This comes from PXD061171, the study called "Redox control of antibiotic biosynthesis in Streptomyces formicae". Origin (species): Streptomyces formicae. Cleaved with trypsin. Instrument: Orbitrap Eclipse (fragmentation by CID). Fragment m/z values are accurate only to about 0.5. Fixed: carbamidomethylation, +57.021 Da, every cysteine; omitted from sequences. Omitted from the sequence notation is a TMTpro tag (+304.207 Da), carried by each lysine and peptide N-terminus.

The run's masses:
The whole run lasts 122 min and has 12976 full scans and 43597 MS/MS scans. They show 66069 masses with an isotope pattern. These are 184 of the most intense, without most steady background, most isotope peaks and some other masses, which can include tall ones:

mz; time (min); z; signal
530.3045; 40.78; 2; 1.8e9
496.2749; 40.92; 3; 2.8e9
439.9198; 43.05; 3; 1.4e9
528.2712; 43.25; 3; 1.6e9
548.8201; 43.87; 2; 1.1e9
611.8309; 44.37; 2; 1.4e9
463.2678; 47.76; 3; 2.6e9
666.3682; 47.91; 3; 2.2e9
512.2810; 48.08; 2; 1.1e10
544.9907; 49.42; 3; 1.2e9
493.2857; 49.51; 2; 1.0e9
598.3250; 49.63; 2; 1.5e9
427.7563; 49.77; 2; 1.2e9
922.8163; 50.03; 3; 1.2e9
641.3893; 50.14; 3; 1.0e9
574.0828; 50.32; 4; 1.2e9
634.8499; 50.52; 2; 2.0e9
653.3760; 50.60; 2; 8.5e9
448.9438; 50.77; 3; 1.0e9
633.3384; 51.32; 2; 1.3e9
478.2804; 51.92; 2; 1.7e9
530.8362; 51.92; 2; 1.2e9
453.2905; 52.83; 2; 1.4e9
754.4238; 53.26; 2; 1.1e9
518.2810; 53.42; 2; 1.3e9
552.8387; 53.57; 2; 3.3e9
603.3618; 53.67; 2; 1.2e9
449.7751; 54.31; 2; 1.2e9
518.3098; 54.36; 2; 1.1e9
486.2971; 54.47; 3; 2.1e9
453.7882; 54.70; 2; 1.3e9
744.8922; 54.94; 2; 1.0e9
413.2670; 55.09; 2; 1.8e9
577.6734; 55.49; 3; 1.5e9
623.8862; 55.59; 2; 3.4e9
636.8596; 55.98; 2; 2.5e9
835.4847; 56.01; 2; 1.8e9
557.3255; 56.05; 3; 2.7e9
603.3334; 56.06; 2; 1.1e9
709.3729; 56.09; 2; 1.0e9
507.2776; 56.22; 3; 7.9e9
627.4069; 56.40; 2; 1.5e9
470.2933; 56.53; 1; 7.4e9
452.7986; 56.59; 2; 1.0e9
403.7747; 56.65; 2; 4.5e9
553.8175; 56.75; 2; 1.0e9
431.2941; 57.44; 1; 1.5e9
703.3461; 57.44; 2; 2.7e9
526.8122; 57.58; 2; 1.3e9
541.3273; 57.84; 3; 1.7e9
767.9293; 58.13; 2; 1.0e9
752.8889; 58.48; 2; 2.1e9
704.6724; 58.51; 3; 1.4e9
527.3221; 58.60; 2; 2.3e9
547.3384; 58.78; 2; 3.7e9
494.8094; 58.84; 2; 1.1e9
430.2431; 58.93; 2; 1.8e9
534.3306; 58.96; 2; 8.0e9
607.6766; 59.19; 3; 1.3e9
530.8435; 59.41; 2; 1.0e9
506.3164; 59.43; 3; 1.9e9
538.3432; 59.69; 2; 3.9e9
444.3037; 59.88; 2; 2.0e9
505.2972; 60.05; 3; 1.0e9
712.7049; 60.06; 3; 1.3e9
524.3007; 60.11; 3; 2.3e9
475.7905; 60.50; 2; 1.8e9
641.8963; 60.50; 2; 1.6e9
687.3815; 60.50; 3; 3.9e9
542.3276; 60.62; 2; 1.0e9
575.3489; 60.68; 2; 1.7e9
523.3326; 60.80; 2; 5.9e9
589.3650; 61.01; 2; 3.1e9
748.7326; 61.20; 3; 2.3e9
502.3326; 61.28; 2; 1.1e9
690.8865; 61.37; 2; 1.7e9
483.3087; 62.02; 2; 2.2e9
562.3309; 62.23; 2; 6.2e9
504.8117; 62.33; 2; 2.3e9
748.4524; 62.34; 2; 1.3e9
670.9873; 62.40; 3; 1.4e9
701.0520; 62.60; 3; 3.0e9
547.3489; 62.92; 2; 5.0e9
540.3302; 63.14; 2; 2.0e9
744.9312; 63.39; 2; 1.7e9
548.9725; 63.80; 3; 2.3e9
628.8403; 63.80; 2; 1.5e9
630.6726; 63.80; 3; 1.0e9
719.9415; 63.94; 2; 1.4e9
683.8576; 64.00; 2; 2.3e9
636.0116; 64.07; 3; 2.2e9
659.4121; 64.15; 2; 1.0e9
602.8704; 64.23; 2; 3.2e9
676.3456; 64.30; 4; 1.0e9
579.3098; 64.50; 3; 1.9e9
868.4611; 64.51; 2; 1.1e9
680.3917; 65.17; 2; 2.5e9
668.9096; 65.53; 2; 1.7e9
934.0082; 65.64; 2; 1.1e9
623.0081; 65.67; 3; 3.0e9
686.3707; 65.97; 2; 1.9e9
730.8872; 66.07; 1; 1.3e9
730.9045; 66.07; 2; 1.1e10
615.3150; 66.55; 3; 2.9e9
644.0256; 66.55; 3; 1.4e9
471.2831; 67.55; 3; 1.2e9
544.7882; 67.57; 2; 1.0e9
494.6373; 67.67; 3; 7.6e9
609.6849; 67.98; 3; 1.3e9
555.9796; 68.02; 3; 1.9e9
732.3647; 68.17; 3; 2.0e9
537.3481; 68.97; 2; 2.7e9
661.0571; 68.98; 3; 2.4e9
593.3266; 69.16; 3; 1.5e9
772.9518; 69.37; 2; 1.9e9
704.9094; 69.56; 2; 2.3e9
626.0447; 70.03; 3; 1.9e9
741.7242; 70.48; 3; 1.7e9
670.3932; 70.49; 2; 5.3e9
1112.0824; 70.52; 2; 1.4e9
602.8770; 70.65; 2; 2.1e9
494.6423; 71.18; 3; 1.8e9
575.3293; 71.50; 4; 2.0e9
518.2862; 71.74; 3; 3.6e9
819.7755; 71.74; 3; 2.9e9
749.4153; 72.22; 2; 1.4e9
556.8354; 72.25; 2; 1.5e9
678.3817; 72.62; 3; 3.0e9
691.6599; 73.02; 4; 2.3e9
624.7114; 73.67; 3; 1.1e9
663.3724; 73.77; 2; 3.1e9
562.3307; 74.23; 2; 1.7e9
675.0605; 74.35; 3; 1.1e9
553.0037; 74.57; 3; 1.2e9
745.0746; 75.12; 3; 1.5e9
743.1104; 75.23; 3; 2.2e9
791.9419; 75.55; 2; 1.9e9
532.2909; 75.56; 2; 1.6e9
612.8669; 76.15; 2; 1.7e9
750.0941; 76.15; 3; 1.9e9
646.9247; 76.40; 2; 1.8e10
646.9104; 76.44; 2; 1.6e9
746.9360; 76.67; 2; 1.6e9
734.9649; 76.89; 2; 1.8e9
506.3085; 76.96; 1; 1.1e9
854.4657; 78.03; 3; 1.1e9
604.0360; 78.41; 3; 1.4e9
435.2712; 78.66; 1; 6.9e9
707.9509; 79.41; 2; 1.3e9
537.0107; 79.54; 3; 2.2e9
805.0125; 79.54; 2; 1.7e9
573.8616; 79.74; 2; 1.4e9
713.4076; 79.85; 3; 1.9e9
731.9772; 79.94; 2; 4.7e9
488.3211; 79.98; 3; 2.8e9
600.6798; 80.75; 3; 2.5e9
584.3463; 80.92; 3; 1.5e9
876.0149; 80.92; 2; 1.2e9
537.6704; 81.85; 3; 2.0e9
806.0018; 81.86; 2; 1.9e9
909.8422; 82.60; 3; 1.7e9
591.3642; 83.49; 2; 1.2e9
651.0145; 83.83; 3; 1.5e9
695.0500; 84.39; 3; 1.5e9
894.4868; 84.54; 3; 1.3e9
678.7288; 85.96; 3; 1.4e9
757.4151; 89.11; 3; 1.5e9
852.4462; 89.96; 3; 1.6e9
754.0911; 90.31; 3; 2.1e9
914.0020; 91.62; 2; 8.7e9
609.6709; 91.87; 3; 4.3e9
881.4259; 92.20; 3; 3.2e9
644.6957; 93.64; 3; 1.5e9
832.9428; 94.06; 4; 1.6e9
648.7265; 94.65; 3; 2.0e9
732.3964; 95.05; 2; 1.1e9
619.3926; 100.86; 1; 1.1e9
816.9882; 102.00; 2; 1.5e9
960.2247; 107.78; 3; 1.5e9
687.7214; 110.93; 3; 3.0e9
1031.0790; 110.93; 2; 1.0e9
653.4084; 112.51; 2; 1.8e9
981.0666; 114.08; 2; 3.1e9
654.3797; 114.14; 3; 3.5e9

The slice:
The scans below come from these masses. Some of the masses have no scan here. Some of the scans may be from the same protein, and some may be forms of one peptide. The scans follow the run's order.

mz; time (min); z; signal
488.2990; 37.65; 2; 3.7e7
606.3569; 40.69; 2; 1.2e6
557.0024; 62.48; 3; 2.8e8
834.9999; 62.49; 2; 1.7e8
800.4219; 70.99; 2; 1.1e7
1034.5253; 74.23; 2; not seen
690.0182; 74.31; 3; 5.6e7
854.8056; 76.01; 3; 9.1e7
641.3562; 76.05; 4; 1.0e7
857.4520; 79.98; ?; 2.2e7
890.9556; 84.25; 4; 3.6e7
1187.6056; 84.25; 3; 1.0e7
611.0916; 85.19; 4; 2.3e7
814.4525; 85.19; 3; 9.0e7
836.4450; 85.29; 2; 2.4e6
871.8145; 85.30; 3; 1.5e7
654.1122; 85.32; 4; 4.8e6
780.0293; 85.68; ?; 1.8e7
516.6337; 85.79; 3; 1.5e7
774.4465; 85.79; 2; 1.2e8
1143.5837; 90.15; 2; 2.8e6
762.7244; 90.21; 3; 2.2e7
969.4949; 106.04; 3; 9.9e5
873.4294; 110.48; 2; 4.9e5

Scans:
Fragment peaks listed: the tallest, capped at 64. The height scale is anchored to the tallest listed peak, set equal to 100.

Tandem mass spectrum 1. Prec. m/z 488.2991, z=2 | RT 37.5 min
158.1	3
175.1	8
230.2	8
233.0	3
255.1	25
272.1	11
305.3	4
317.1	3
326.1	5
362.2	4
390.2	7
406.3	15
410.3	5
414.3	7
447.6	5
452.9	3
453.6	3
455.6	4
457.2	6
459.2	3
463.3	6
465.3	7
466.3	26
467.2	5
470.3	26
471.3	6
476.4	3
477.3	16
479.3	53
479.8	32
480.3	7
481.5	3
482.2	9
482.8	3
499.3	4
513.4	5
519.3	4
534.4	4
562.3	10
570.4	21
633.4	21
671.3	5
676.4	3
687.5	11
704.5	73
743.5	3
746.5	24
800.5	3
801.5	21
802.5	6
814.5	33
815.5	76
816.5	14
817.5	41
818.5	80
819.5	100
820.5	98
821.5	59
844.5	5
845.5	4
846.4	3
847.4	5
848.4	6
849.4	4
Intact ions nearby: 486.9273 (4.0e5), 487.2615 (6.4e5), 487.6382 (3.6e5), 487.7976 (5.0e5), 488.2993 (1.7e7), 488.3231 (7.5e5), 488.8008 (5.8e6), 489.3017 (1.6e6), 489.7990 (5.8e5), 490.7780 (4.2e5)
Explained peaks:
ion	m/z
y1	175.1
y2	272.1
y4	414.3
y5	513.4
y6	570.4
b1	406.3
b2	463.3
b3	562.3
b4	633.4
b5	704.5
b6	801.5
y1-NH3	158.1
y2-NH3	255.1
a3	534.4
a5	676.4
p-H2O^2+	479.3
b6 iso1	802.5
Peptide call: TGVAAPR - firm, 99%
Protein: D-alanyl-D-alanine carboxypeptidase (KY5_3125c, A0A291Q9J2)

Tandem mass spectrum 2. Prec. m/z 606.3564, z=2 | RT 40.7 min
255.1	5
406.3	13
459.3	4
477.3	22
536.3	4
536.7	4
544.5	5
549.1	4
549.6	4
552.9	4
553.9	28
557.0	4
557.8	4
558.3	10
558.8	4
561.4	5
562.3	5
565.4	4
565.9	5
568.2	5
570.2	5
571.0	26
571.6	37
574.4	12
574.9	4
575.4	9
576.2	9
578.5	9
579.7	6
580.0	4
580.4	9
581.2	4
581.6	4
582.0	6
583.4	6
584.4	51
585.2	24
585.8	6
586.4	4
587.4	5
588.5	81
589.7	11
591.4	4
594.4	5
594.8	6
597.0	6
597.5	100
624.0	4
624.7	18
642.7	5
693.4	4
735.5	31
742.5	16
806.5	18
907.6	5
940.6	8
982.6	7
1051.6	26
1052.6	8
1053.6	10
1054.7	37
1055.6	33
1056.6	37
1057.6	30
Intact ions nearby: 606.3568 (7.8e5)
Explained peaks:
ion	m/z
y7	735.5
y8	806.5
b1	406.3
b2	477.3
b3	574.4
b5	742.5
b7	940.6
y2-NH3	255.1
b2-H2O	459.3
p-H2O^2+	597.5
Peptide call: TAPPAPTPR - firm, 98%
Protein: ABC alpha-glucoside transporter, inner membrane subunit AglF (KY5_3137, A0A291Q9J9)

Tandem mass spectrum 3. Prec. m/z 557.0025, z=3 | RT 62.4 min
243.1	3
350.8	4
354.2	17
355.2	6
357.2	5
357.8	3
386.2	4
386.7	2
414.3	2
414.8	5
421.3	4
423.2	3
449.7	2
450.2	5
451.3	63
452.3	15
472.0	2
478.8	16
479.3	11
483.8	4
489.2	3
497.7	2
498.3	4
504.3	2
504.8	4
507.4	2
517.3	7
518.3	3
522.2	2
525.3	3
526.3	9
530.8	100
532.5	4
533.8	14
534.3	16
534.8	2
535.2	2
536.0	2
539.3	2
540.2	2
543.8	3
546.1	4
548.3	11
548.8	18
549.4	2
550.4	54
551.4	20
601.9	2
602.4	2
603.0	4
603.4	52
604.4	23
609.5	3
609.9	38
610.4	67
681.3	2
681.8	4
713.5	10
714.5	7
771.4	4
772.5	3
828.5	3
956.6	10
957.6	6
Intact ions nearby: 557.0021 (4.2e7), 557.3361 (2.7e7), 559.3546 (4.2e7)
Explained peaks:
ion	m/z
y1	451.3
y2	550.4
y3	713.5
y4^2+	421.3
y7^2+	534.3
b3	603.4
b5	771.4
b5^2+	386.2
b6	828.5
b6^2+	414.8
b7	956.6
b7^2+	478.8
b9^2+	609.9
y1 iso1	452.3
y2 iso1	551.4
b3 iso1	604.4
b7 iso1	957.6
Peptide call: NLAPAGQYVK - firm, 99%
Protein: D-alanyl-D-alanine carboxypeptidase (KY5_3125c, A0A291Q9J2)

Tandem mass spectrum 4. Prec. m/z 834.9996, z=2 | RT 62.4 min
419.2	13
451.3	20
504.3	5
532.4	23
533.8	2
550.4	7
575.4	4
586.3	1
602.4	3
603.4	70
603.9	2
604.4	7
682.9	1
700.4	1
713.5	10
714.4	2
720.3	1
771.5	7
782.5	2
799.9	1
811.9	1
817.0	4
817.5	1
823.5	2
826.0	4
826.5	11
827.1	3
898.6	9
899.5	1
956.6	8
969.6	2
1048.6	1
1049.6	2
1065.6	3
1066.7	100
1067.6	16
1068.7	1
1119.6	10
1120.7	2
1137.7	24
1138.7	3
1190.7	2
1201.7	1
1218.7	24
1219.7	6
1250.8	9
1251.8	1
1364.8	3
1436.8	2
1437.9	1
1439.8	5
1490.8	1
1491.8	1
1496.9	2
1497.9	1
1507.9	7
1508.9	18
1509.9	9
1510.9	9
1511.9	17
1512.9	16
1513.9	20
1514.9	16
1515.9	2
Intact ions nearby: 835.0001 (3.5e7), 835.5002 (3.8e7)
The same neutral mass as scan 3, in a different charge state and at about the same time. Shared peaks include scan 3's b3, b5, b7, y1, y2 and y3.
Explained peaks:
ion	m/z
y1	451.3
y2	550.4
y3	713.5
y5	898.6
y6	969.6
y7	1066.7
y8	1137.7
y9	1250.8
b1	419.2
b2	532.4
b3	603.4
b5	771.5
b7	956.6
b8	1119.6
b9	1218.7
a2	504.3
a3	575.4
p-H2O^2+	826.0
y3 iso1	714.4
y5 iso1	899.5
y7 iso1	1067.6
y8 iso1	1138.7
b9 iso1	1219.7
y9 iso1	1251.8
Peptide call: NLAPAGQYVK - firm, 99%
Protein: D-alanyl-D-alanine carboxypeptidase (KY5_3125c, A0A291Q9J2)

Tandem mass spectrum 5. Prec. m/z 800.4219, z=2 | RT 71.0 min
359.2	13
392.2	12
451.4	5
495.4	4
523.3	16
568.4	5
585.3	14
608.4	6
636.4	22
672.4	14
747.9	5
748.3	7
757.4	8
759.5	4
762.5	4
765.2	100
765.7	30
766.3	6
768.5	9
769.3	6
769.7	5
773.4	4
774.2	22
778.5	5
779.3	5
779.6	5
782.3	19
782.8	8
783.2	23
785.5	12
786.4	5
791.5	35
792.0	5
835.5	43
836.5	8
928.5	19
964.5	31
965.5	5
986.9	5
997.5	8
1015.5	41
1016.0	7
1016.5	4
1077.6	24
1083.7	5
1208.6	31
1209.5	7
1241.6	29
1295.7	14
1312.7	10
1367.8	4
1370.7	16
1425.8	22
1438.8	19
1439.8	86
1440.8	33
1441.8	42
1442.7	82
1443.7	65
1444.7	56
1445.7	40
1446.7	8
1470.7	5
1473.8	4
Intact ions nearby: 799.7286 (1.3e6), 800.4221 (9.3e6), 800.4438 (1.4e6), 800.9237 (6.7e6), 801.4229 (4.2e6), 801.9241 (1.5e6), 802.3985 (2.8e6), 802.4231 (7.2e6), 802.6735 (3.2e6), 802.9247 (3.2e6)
Explained peaks:
ion	m/z
y3	359.2
y5	585.3
y6	672.4
y7	835.5
y8	964.5
y9	1077.6
y10	1208.6
b1	392.2
b2	523.3
b3	636.4
b5	928.5
b6	1015.5
b8	1241.6
b9	1312.7
b10	1425.8
y5-NH3	568.4
b6-H2O	997.5
a2	495.4
a3	608.4
p-H2O^2+	791.5
y7 iso1	836.5
y8 iso1	965.5
y10 iso1	1209.5
Peptide call: SMIEYSPEALR - firm, 99%
Protein: Cysteine--tRNA ligase (cysS, A0A291QB06)

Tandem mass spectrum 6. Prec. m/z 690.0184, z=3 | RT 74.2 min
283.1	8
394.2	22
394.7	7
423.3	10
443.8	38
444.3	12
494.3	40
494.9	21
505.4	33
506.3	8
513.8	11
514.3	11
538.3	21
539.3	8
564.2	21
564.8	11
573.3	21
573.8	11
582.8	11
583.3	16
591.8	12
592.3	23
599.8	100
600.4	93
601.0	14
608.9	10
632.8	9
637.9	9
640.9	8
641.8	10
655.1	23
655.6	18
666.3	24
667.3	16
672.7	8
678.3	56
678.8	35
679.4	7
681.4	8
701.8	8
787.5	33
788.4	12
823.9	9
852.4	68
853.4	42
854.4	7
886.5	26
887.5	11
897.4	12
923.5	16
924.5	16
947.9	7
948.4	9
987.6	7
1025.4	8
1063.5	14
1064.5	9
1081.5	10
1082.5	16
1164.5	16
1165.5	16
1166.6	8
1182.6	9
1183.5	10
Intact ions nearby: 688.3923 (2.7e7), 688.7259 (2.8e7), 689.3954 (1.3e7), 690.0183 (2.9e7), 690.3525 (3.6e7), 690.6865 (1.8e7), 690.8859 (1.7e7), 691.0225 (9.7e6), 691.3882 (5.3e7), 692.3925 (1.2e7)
Explained peaks:
ion	m/z
y3	423.3
y4	538.3
y5	666.3
y6	852.4
y7	923.5
y9	1081.5
y10	1182.6
y10^2+	591.8
b2	505.4
b5	787.5
b6	886.5
b6^2+	443.8
b7	987.6
b7^2+	494.3
b9^2+	573.3
b10^2+	608.9
b15^2+	947.9
y9-H2O	1063.5
y10-H2O	1164.5
y10-NH3	1165.5
b8-H2O^2+	513.8
b10-H2O^2+	599.8
b2 iso1	506.3
y4 iso1	539.3
b5 iso1	788.4
y6 iso1	853.4
b6 iso1	887.5
y9-H2O iso1	1064.5
y10-NH3 iso1	1166.6
Peptide call: AEPGQVTGTAWQDFTR - firm, 99%
Protein: ABC alpha-glucoside transporter, inner membrane subunit AglF (KY5_3137, A0A291Q9J9)

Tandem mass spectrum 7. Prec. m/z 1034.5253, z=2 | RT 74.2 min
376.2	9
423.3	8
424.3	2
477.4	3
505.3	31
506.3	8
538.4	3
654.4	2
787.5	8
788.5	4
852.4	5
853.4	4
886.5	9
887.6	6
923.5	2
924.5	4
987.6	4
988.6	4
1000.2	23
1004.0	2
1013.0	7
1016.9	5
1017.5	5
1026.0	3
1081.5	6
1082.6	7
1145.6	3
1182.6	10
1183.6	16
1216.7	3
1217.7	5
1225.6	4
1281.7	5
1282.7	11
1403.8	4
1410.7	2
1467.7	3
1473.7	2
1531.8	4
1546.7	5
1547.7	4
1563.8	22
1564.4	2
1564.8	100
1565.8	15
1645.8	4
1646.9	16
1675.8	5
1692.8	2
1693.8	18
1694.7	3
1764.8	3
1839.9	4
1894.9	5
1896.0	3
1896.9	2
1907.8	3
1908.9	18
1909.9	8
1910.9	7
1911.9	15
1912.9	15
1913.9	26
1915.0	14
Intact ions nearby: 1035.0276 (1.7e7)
The same neutral mass as scan 6, in a different charge state and at about the same time. Shared peaks include that scan's b6, b7, y3, y4, y6, y7, y9 and y10.
Explained peaks:
ion	m/z
y3	423.3
y4	538.4
y6	852.4
y7	923.5
y9	1081.5
y10	1182.6
y11	1281.7
y14	1563.8
y15	1692.8
b1	376.2
b2	505.3
b5	787.5
b6	886.5
b7	987.6
b9	1145.6
b10	1216.7
b13	1645.8
y14-NH3	1546.7
y15-NH3	1675.8
a2	477.4
a14	1764.8
y3 iso1	424.3
b2 iso1	506.3
b5 iso1	788.5
b6 iso1	887.6
y14-NH3 iso1	1547.7
Peptide call: AEPGQVTGTAWQDFTR - firm, 99%
Protein: ABC alpha-glucoside transporter, inner membrane subunit AglF (KY5_3137, A0A291Q9J9)

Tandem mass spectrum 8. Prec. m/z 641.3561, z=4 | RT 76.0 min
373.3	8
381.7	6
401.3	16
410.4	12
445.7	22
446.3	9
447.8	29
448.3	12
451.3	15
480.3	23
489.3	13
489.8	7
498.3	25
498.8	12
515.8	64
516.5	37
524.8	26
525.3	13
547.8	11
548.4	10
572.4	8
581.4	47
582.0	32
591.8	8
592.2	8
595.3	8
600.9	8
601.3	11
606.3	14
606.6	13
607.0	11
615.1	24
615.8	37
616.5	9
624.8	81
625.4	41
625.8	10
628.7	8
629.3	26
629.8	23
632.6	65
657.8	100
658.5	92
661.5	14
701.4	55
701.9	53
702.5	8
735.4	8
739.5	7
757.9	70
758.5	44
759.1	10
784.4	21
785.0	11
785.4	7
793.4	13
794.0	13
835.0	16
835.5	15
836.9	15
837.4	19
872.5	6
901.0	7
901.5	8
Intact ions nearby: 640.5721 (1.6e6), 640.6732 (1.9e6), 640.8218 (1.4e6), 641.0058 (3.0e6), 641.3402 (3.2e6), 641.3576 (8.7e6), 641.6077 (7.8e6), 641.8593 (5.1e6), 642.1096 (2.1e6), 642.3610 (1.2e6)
Explained peaks:
ion	m/z
y9^2+	657.8
y10^2+	701.4
y11^2+	757.9
y12^2+	793.4
y13^2+	836.9
y15^2+	901.0
b3	548.4
b4	661.5
b10^2+	581.4
b11^2+	624.8
b15^2+	835.0
b14^2+ or y12-H2O^2+	784.4
Peptide call: VGSLTGASALSGYVTDKDGR - firm, 99%
Protein: D-alanyl-D-alanine carboxypeptidase (KY5_3125c, A0A291Q9J2)

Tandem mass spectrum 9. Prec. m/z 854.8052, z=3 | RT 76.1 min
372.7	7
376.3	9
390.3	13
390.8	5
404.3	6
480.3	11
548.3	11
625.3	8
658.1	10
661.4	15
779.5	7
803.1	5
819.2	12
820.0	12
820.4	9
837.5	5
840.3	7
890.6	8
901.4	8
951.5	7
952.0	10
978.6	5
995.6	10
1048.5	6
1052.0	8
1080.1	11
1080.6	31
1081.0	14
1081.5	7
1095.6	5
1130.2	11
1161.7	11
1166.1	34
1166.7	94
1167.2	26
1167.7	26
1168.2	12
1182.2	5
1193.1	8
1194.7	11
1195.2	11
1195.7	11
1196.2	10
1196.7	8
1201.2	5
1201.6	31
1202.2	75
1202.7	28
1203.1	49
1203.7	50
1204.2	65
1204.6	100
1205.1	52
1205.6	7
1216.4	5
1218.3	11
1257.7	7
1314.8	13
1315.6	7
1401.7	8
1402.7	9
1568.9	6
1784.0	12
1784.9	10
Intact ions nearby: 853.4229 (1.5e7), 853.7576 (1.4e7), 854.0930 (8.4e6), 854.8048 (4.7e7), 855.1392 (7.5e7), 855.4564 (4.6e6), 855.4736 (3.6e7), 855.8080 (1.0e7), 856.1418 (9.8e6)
Same neutral mass as scan 8, in a different charge state and at about the same time. The peaks in common include scan 8's b3, b4, y9^2+ and y15^2+.
Explained peaks:
ion	m/z
y4	779.5
y4^2+	390.3
y6	995.6
y8	1257.7
y9	1314.8
y9^2+	658.1
y10	1401.7
y15^2+	901.4
y16^2+	952.0
y18^2+	1052.0
y19^2+	1080.6
b1	404.3
b3	548.3
b4	661.4
b7	890.6
b9	1048.5
b10	1161.7
b16	1784.0
b18^2+	1166.1
b19^2+	1194.7
y6-NH3	978.6
y12-NH3	1568.9
a1	376.3
y9 iso1	1315.6
b16 iso1	1784.9
Peptide call: VGSLTGASALSGYVTDKDGR - firm, 99%
Protein: D-alanyl-D-alanine carboxypeptidase (KY5_3125c, A0A291Q9J2)

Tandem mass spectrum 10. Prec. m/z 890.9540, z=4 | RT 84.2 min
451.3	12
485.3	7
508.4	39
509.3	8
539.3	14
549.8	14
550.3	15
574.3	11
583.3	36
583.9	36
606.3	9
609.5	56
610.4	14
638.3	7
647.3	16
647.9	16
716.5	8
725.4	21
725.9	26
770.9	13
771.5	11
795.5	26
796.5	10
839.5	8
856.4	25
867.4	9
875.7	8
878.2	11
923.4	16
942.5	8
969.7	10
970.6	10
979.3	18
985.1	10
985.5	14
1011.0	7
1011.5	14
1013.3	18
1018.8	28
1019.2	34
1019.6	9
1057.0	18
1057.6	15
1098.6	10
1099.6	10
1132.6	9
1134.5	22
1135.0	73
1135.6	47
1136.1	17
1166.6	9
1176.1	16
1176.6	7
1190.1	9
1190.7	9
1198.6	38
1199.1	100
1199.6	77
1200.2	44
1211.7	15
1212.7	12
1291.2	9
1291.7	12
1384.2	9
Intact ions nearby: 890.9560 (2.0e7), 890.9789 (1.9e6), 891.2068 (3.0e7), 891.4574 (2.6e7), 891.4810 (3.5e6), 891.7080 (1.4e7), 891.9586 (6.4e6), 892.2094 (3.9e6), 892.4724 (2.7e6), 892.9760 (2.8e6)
Explained peaks:
ion	m/z
y1	451.3
y2	508.4
y3	609.5
y5	795.5
y9^2+	583.3
y10^2+	647.3
y11^2+	725.4
y13^2+	839.5
y16^2+	1011.5
y19^2+	1176.1
b2	539.3
b5	856.4
b6	969.7
b6^2+	485.3
b7	1098.6
b8	1211.7
b14^2+	942.5
b17^2+	1135.0
b18^2+	1199.1
y10-H2O^2+	638.3
y2 iso1	509.3
y3 iso1	610.4
y5 iso1	796.5
b8 iso1	1212.7
Peptide call: SFPGYLELSNQDLDDLRQPSGEGETGK - firm, 99%
Protein: Cysteine--tRNA ligase (cysS, A0A291QB06)

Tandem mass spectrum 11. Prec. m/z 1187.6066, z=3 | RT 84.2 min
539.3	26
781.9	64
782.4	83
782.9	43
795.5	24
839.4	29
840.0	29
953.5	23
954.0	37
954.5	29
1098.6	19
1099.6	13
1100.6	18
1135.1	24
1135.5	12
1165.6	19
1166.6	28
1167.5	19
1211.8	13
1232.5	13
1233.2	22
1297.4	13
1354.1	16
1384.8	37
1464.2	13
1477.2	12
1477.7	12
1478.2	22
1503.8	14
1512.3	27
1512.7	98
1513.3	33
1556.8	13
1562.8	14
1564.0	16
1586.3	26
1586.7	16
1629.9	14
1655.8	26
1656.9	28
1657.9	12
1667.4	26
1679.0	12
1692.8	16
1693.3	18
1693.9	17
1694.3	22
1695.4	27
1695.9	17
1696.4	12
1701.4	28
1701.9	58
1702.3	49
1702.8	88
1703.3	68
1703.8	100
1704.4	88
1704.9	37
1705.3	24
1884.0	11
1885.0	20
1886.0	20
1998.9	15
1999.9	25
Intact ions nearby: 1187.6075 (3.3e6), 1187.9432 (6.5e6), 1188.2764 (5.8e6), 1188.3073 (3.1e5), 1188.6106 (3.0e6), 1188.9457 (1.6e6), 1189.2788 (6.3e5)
Same neutral mass as scan 10, in a different charge state and at about the same time. Shared peaks include scan 10's b2, b7, b8, b17^2+, y5 and y13^2+.
Explained peaks:
ion	m/z
y5	795.5
y9	1165.6
y12	1562.8
y12^2+	782.4
y13^2+	839.4
y15^2+	953.5
y20^2+	1232.5
b2	539.3
b7	1098.6
b8	1211.8
b12	1655.8
b14	1884.0
b15	1998.9
b17^2+	1135.1
b24^2+	1477.2
y19-H2O^2+	1166.6
a10	1384.8
b7 iso1	1099.6
y12 iso1	1564.0
b12 iso1	1656.9
Peptide call: SFPGYLELSNQDLDDLRQPSGEGETGK - good, 90%
Protein: Cysteine--tRNA ligase (cysS, A0A291QB06)

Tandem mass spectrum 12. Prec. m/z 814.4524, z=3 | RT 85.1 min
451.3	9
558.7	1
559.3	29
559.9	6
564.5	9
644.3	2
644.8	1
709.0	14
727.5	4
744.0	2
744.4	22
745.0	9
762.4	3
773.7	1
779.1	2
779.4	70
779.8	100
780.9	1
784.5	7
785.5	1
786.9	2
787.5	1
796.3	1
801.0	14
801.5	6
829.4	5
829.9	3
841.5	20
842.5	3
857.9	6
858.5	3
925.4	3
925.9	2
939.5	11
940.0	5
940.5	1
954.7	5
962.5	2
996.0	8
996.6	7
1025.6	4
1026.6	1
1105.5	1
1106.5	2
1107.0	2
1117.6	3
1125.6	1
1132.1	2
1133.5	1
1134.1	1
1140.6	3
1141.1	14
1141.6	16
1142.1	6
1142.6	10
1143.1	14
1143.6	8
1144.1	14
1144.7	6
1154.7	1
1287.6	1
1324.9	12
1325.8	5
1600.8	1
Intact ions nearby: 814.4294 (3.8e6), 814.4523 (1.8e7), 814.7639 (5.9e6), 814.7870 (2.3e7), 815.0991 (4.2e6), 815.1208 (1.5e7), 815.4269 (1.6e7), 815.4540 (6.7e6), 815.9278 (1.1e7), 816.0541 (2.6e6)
Explained peaks:
ion	m/z
y1	451.3
y2	564.5
y3	727.5
y4	784.5
y5	841.5
y6	954.7
y7	1025.6
y8	1154.7
y10	1324.9
b8	1117.6
b8^2+	559.3
b11^2+	709.0
b12^2+	744.4
b13^2+	801.0
b14^2+	829.4
b15^2+	857.9
b16^2+	939.5
b17^2+	996.0
y4 iso1	785.5
y5 iso1	842.5
y7 iso1	1026.6
y10 iso1	1325.8
Peptide call: GRPGSWGDGIEAIGGYLK - firm, 99%
Protein: D-alanyl-D-alanine carboxypeptidase (KY5_3125c, A0A291Q9J2)

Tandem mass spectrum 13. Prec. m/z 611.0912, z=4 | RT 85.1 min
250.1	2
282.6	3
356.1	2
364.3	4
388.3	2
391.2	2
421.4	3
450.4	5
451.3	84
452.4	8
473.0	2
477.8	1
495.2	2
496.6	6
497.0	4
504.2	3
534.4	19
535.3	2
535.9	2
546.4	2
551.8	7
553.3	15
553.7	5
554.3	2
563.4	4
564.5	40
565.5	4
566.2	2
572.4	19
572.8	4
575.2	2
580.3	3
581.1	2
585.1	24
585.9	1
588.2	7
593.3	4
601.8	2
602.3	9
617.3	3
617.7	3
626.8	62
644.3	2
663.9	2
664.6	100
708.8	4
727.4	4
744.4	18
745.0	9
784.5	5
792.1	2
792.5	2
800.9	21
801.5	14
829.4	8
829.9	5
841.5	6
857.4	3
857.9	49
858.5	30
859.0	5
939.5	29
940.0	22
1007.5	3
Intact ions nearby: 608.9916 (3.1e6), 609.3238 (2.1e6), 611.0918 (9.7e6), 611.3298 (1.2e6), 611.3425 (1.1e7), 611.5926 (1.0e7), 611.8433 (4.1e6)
Same neutral mass as scan 12, in a different charge state and at about the same time. The peaks in common include scan 12's b14^2+, b15^2+, b16^2+, y1, y2, y3, y4 and y5.
Explained peaks:
ion	m/z
y1	451.3
y2	564.5
y3	727.4
y3^2+	364.3
y4	784.5
y5	841.5
y5^2+	421.4
b11^2+	708.8
b12^2+	744.4
b13^2+	800.9
b14^2+	829.4
b15^2+	857.9
b16^2+	939.5
y2-H2O	546.4
y1 iso1	452.4
y2 iso1	565.5
Peptide call: GRPGSWGDGIEAIGGYLK - firm, 99%
Protein: D-alanyl-D-alanine carboxypeptidase (KY5_3125c, A0A291Q9J2)

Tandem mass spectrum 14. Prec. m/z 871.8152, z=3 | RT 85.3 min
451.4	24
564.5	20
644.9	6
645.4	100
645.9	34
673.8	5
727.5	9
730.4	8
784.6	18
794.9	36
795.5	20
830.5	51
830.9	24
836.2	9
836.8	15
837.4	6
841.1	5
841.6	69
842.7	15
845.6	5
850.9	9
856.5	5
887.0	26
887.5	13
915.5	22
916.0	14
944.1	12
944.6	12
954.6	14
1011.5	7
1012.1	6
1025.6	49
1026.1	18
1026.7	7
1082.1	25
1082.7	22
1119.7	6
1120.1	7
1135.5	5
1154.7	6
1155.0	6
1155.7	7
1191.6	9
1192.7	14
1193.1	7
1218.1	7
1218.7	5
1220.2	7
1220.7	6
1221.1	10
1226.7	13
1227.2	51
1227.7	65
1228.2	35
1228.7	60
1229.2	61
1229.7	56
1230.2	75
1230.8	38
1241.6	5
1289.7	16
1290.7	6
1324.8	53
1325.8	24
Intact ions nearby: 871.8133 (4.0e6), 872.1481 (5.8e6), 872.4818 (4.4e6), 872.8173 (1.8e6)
Against scan 13, this peptide measures about 172.09 Da heavier. The peaks in common include scan 13's y1, y2, y3, y4 and y5. Shifted by that mass, divided by the ion's charge: scan 13's b11^2+ to 794.9 (b13^2+ here), b12^2+ to 830.5 (b14^2+ here), b13^2+ to 887.0 (b15^2+ here), b14^2+ to 915.5 (b16^2+ here), b15^2+ to 944.1 (b17^2+ here).
Explained peaks:
ion	m/z
y1	451.4
y2	564.5
y3	727.5
y4	784.6
y5	841.6
y6	954.6
y8	1154.7
y10	1324.8
y19^2+	1119.7
b10	1289.7
b10^2+	645.4
b11^2+	673.8
b12^2+	730.4
b13^2+	794.9
b14^2+	830.5
b15^2+	887.0
b16^2+	915.5
b17^2+	944.1
b19^2+	1082.1
b18^2+ or y7	1025.6
y5 iso1	842.7
b10 iso1	1290.7
y10 iso1	1325.8
Peptide call: ATGRPGSWGDGIEAIGGYLK - firm, 99%
Protein: D-alanyl-D-alanine carboxypeptidase (KY5_3125c, A0A291Q9J2)

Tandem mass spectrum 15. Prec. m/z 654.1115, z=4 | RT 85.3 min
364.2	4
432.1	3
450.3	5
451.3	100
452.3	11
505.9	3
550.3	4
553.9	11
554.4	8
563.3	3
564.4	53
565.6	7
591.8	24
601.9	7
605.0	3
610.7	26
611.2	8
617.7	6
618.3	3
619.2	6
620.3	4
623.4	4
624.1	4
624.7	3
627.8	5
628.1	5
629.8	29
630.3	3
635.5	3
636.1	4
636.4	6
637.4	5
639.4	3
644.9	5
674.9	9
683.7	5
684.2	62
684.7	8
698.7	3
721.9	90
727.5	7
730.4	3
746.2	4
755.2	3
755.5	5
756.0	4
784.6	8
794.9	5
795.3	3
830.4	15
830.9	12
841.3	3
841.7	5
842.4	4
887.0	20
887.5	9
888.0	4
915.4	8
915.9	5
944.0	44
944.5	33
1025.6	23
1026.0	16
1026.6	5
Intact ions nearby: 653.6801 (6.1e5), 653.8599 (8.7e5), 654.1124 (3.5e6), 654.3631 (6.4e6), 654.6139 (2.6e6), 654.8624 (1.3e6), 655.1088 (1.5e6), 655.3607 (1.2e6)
Same neutral mass as scan 14, in a different charge state and at about the same time. Shared peaks include scan 14's b14^2+, b15^2+, b17^2+, y1, y2, y3, y4 and y5.
Explained peaks:
ion	m/z
y1	451.3
y2	564.4
y3	727.5
y4	784.6
y5	841.7
b14^2+	830.4
b15^2+	887.0
b17^2+	944.0
y7 or b18^2+	1025.6
y1 iso1	452.3
y2 iso1	565.6
Peptide call: ATGRPGSWGDGIEAIGGYLK - good, 90%
Protein: D-alanyl-D-alanine carboxypeptidase (KY5_3125c, A0A291Q9J2)

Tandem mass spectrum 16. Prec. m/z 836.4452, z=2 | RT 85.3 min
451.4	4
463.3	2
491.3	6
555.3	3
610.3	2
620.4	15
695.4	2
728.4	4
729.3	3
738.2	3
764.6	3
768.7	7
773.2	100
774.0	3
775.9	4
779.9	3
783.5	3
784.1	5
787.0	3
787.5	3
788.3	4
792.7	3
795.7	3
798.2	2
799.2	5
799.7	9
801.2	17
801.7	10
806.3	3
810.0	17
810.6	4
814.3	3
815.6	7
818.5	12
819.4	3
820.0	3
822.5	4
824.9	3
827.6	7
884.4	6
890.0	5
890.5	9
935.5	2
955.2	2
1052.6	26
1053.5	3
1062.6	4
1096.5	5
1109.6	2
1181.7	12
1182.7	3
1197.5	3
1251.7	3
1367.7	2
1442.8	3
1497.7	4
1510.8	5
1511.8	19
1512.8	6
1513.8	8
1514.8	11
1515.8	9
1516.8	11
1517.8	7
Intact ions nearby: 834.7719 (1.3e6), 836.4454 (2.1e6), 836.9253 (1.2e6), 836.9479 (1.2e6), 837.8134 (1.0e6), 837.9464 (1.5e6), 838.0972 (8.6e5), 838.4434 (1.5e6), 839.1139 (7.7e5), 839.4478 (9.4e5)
Explained peaks:
ion	m/z
y10	1052.6
y11	1181.7
b1	491.3
b2	620.4
b4	818.5
b7	1109.6
b9	1251.7
b11	1497.7
a1	463.3
p-H2O^2+	827.6
b4 iso1	819.4
y10 iso1	1053.5
y11 iso1	1182.7
Peptide call: WEPTGYAAAVFR - good, 85%
Protein: D-alanyl-D-alanine carboxypeptidase (KY5_3125c, A0A291Q9J2)

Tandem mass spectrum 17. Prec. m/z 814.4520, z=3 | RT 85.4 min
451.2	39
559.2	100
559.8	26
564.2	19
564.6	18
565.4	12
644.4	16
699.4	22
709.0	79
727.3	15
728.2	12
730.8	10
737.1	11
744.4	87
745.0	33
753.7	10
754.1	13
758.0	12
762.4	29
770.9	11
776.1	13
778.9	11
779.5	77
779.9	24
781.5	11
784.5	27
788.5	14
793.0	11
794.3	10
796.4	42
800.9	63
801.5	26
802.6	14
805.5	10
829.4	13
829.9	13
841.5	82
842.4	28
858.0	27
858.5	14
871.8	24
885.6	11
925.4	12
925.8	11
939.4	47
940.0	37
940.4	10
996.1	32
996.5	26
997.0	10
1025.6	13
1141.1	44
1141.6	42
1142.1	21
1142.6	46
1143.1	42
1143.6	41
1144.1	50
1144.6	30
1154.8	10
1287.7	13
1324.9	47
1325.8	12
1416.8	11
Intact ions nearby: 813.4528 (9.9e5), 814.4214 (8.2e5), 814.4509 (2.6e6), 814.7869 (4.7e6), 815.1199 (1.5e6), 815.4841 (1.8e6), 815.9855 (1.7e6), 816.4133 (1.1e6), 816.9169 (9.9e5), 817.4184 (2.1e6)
Same precursor as scan 12 and at about the same time. Shared peaks include that scan's y1, y2, y3, y4, y5, y7, y8 and y10.
Explained peaks:
ion	m/z
y1	451.2
y2	564.2
y3	727.3
y4	784.5
y5	841.5
y7	1025.6
y8	1154.8
y10	1324.9
y14^2+	885.6
b8^2+	559.2
b10	1287.7
b11	1416.8
b11^2+	709.0
b12^2+	744.4
b13^2+	800.9
b14^2+	829.9
b15^2+	858.0
b16^2+	939.4
b17^2+	996.1
b10^2+ or a4	644.4
y5 iso1	842.4
y10 iso1	1325.8
Peptide call: GRPGSWGDGIEAIGGYLK - firm, 99%
Protein: D-alanyl-D-alanine carboxypeptidase (KY5_3125c, A0A291Q9J2)

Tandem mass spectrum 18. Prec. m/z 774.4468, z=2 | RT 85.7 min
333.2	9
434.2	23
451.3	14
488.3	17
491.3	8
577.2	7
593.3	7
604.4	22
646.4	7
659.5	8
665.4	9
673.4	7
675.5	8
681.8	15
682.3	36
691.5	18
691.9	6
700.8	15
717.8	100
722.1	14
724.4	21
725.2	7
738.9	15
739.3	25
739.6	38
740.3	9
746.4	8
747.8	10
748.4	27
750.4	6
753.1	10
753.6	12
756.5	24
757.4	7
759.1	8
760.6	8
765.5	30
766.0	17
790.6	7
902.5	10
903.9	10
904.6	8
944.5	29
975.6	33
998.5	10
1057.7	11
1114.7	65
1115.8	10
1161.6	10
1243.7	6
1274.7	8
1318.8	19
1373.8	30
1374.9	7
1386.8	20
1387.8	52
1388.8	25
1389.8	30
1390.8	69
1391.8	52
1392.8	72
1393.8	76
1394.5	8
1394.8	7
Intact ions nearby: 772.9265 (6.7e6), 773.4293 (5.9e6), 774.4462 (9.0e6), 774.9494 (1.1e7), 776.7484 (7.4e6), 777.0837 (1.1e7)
Explained peaks:
ion	m/z
y8	944.5
y9	1057.7
y10	1114.7
b1	434.2
b2	491.3
b3	604.4
b4	691.5
b5	790.6
b6	904.6
b7	975.6
b8	1161.6
b9	1274.7
b10	1373.8
b4-H2O	673.4
p-H2O^2+	765.5
y10 iso1	1115.8
b10 iso1	1374.9
Peptide call: EGLSVNAWLVR - firm, 99%
Protein: Toxin-antitoxin system HicB family antitoxin (KY5_5707, A0A291QH09)

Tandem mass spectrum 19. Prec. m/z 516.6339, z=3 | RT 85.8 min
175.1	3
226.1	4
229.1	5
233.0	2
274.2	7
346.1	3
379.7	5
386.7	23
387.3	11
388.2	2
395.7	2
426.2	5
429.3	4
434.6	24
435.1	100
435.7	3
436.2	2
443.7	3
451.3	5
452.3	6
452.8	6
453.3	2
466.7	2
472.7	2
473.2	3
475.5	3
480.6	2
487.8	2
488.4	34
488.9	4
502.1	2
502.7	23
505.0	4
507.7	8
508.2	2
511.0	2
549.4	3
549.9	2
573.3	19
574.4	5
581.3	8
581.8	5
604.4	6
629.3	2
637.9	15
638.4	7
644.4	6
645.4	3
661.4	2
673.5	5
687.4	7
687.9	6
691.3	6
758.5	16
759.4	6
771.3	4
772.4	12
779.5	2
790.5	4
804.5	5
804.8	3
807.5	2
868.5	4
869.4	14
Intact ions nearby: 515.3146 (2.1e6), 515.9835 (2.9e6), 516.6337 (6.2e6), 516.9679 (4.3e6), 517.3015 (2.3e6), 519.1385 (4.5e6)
The same neutral mass as scan 18, at another charge and at about the same time. Shared peaks include scan 18's b3, b4 and b5.
Explained peaks:
ion	m/z
y1	175.1
y2	274.2
y3	387.3
y4	573.3
y5	644.4
y6	758.5
y6^2+	379.7
y7^2+	429.3
b3	604.4
b4	691.3
b5	790.5
b5^2+	395.7
b7^2+	488.4
b8^2+	581.3
b9^2+	637.9
b10^2+	687.4
b5-H2O^2+	386.7
y3 iso1	388.2
y4 iso1	574.4
y5 iso1	645.4
y6 iso1	759.4
Peptide call: EGLSVNAWLVR - firm, 99%
Protein: Toxin-antitoxin system HicB family antitoxin (KY5_5707, A0A291QH09)

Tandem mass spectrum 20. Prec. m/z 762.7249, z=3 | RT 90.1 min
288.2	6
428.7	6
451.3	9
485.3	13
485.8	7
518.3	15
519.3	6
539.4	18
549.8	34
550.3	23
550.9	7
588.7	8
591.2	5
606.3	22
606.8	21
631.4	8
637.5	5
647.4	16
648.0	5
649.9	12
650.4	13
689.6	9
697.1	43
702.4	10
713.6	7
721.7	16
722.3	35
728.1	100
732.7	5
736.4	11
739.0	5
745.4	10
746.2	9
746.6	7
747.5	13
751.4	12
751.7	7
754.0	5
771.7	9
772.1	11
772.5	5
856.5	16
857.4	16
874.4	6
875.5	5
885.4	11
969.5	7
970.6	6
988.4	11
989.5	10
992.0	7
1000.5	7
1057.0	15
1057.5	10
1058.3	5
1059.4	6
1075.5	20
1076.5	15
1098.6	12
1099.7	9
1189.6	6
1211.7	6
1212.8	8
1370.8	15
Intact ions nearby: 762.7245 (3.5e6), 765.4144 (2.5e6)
Compared with scan 10, this peptide measures about 1274.63 Da lighter. The peaks in common include that scan's b2, b5, b6, b6^2+, b7 and b8.
Explained peaks:
ion	m/z
y2	288.2
y4	518.3
y5	631.4
y8	988.4
y9	1075.5
b2	539.4
b5	856.5
b6	969.5
b6^2+	485.3
b7	1098.6
b7^2+	549.8
b8	1211.7
b8^2+	606.3
b9^2+	649.9
b13^2+	885.4
b16^2+	1057.0
y9-H2O	1057.5
y4 iso1	519.3
y9 iso1	1076.5
b7 iso1	1099.7
Peptide call: SFPGYLELSNQDLDDLR - firm, 99%
Protein: Cysteine--tRNA ligase (cysS, A0A291QB06)

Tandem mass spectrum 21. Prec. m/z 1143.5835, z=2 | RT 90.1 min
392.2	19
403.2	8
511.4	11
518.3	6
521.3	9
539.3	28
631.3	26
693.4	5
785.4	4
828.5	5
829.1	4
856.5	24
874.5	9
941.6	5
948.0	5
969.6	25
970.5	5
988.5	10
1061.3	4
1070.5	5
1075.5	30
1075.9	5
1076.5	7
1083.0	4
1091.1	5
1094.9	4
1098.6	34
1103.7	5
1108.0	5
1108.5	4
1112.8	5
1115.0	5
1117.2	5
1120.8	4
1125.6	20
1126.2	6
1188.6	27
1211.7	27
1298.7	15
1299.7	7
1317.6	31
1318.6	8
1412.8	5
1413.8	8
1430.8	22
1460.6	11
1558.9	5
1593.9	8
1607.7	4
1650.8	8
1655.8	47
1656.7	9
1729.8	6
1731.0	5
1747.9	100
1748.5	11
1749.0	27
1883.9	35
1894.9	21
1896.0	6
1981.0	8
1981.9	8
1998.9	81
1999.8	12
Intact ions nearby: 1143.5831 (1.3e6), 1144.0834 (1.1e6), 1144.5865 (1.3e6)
Same neutral mass as scan 20, in a different charge state and at about the same time. Recurring here: that scan's b5, b6, b7, b8, y4, y5, y8 and y9.
Explained peaks:
ion	m/z
y3	403.2
y4	518.3
y5	631.3
y7	874.5
y8	988.5
y9	1075.5
y10	1188.6
y11	1317.6
y12	1430.8
y13	1593.9
y14	1650.8
y15	1747.9
y16	1894.9
y16^2+	948.0
b1	392.2
b2	539.3
b4	693.4
b5	856.5
b6	969.6
b7	1098.6
b8	1211.7
b9	1298.7
b10	1412.8
b12	1655.8
b14	1883.9
b15	1998.9
y12-NH3	1413.8
y15-H2O	1729.8
b2-H2O	521.3
b15-H2O	1981.0
a2	511.4
a5	828.5
a6	941.6
a7	1070.5
y11 iso1	1318.6
b12 iso1	1656.7
y16 iso1	1896.0
b15 iso1	1999.8
Peptide call: SFPGYLELSNQDLDDLR - firm, 99%
Protein: Cysteine--tRNA ligase (cysS, A0A291QB06)

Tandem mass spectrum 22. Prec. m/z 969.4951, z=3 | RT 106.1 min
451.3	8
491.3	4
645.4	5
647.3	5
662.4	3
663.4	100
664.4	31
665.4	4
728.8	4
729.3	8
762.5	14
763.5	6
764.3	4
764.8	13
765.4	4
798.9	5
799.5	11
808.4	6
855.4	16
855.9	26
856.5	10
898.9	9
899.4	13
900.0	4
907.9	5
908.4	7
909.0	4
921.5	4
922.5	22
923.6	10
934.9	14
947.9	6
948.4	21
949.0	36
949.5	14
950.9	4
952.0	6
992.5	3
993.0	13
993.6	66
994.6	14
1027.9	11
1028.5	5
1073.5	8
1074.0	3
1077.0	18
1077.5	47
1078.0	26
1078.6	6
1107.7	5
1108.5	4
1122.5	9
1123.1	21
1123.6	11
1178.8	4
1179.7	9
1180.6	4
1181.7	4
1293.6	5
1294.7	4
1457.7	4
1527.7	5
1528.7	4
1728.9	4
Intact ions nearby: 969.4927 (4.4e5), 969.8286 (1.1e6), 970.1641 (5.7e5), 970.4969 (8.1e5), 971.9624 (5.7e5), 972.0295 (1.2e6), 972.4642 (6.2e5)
Explained peaks:
ion	m/z
y1	451.3
y3	663.4
y4	762.5
y5	922.5
y6	993.6
y8	1179.7
b2	491.3
b5	921.5
b6	992.5
b7	1107.7
b8	1293.6
b10	1527.7
b10^2+	764.8
b13^2+	907.9
b15^2+	993.0
b17^2+	1122.5
y3-H2O	645.4
b12-H2O^2+	855.4
b13-H2O^2+	898.9
b14-H2O^2+	948.4
y3 iso1	664.4
y4 iso1	763.5
y5 iso1	923.6
y6 iso1	994.6
b7 iso1	1108.5
y8 iso1	1180.6
b8 iso1	1294.7
b10 iso1	1528.7
Peptide call: GEPWFADWYASLSVACVPDK - firm, 99%
Protein: D-alanyl-D-alanine carboxypeptidase (KY5_3125c, A0A291Q9J2)

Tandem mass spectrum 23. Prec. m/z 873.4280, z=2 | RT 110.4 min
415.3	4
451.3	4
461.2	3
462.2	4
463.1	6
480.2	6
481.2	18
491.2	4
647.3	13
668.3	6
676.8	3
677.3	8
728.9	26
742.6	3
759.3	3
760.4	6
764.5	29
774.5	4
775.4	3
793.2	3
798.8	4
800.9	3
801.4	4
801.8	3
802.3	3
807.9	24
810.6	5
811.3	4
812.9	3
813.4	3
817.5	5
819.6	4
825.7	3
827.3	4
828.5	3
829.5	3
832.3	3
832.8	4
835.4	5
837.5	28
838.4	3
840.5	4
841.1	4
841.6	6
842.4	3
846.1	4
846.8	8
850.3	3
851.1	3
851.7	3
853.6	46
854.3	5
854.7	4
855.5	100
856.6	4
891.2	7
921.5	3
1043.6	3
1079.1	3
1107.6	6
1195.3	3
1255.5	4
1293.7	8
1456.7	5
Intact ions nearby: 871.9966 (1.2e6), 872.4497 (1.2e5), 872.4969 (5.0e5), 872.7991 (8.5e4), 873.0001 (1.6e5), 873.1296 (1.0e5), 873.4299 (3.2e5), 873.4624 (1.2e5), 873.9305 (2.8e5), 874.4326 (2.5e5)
Against scan 22, this peptide measures about 1160.62 Da lighter. The peaks in common include that scan's b2, b5, b7 and b8.
Explained peaks:
ion	m/z
y10	1255.5
b2	491.2
b4	774.5
b5	921.5
b7	1107.6
b8	1293.7
b9	1456.7
Peptide call: GEPWFADWYASL - good, 90%
Protein: D-alanyl-D-alanine carboxypeptidase (KY5_3125c, A0A291Q9J2)

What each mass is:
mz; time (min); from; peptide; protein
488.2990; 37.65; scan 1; TGVAAPR; D-alanyl-D-alanine carboxypeptidase (A0A291Q9J2)
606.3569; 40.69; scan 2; TAPPAPTPR; ABC alpha-glucoside transporter, inner membrane subunit AglF (A0A291Q9J9)
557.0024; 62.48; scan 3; NLAPAGQYVK; D-alanyl-D-alanine carboxypeptidase (A0A291Q9J2)
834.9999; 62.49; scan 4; NLAPAGQYVK; D-alanyl-D-alanine carboxypeptidase (A0A291Q9J2)
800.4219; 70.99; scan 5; SMIEYSPEALR; cysS
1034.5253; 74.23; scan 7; AEPGQVTGTAWQDFTR; ABC alpha-glucoside transporter, inner membrane subunit AglF (A0A291Q9J9)
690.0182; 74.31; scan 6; AEPGQVTGTAWQDFTR; ABC alpha-glucoside transporter, inner membrane subunit AglF (A0A291Q9J9)
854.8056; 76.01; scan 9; VGSLTGASALSGYVTDKDGR; D-alanyl-D-alanine carboxypeptidase (A0A291Q9J2)
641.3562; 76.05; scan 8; VGSLTGASALSGYVTDKDGR; D-alanyl-D-alanine carboxypeptidase (A0A291Q9J2)
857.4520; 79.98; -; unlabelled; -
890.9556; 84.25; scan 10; SFPGYLELSNQDLDDLRQPSGEGETGK; cysS
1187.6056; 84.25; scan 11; SFPGYLELSNQDLDDLRQPSGEGETGK; cysS
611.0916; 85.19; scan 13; GRPGSWGDGIEAIGGYLK; D-alanyl-D-alanine carboxypeptidase (A0A291Q9J2)
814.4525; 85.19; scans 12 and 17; GRPGSWGDGIEAIGGYLK; D-alanyl-D-alanine carboxypeptidase (A0A291Q9J2)
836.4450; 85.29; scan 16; WEPTGYAAAVFR; D-alanyl-D-alanine carboxypeptidase (A0A291Q9J2)
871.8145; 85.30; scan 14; ATGRPGSWGDGIEAIGGYLK; D-alanyl-D-alanine carboxypeptidase (A0A291Q9J2)
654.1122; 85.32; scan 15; ATGRPGSWGDGIEAIGGYLK; D-alanyl-D-alanine carboxypeptidase (A0A291Q9J2)
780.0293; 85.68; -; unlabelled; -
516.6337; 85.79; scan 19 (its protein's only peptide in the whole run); EGLSVNAWLVR; Toxin-antitoxin system HicB family antitoxin (A0A291QH09) (rests on one peptide)
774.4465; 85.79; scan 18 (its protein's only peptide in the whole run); EGLSVNAWLVR; Toxin-antitoxin system HicB family antitoxin (A0A291QH09) (rests on one peptide)
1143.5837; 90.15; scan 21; SFPGYLELSNQDLDDLR; cysS
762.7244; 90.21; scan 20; SFPGYLELSNQDLDDLR; cysS
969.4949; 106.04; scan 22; GEPWFADWYASLSVACVPDK; D-alanyl-D-alanine carboxypeptidase (A0A291Q9J2)
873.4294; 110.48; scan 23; GEPWFADWYASL; D-alanyl-D-alanine carboxypeptidase (A0A291Q9J2)

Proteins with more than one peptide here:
- Scans 1, 3, 4, 8, 9, 12, 13, 14, 15, 16, 17, 22 and 23: 8 peptides of D-alanyl-D-alanine carboxypeptidase (KY5_3125c, A0A291Q9J2). These scans cover residues 278-289, 305-311, 351-370, 391-400, 407-426 and 449-468 of its 530 residues.
- Scans 2, 6 and 7: 2 peptides of ABC alpha-glucoside transporter, inner membrane subunit AglF (KY5_3137, A0A291Q9J9). These scans cover residues 12-20 and 222-237 of its 448 residues.
- Scans 5, 10, 11, 20 and 21: 3 peptides of Cysteine--tRNA ligase (cysS, A0A291QB06). These scans cover residues 155-181 and 305-315 of its 474 residues.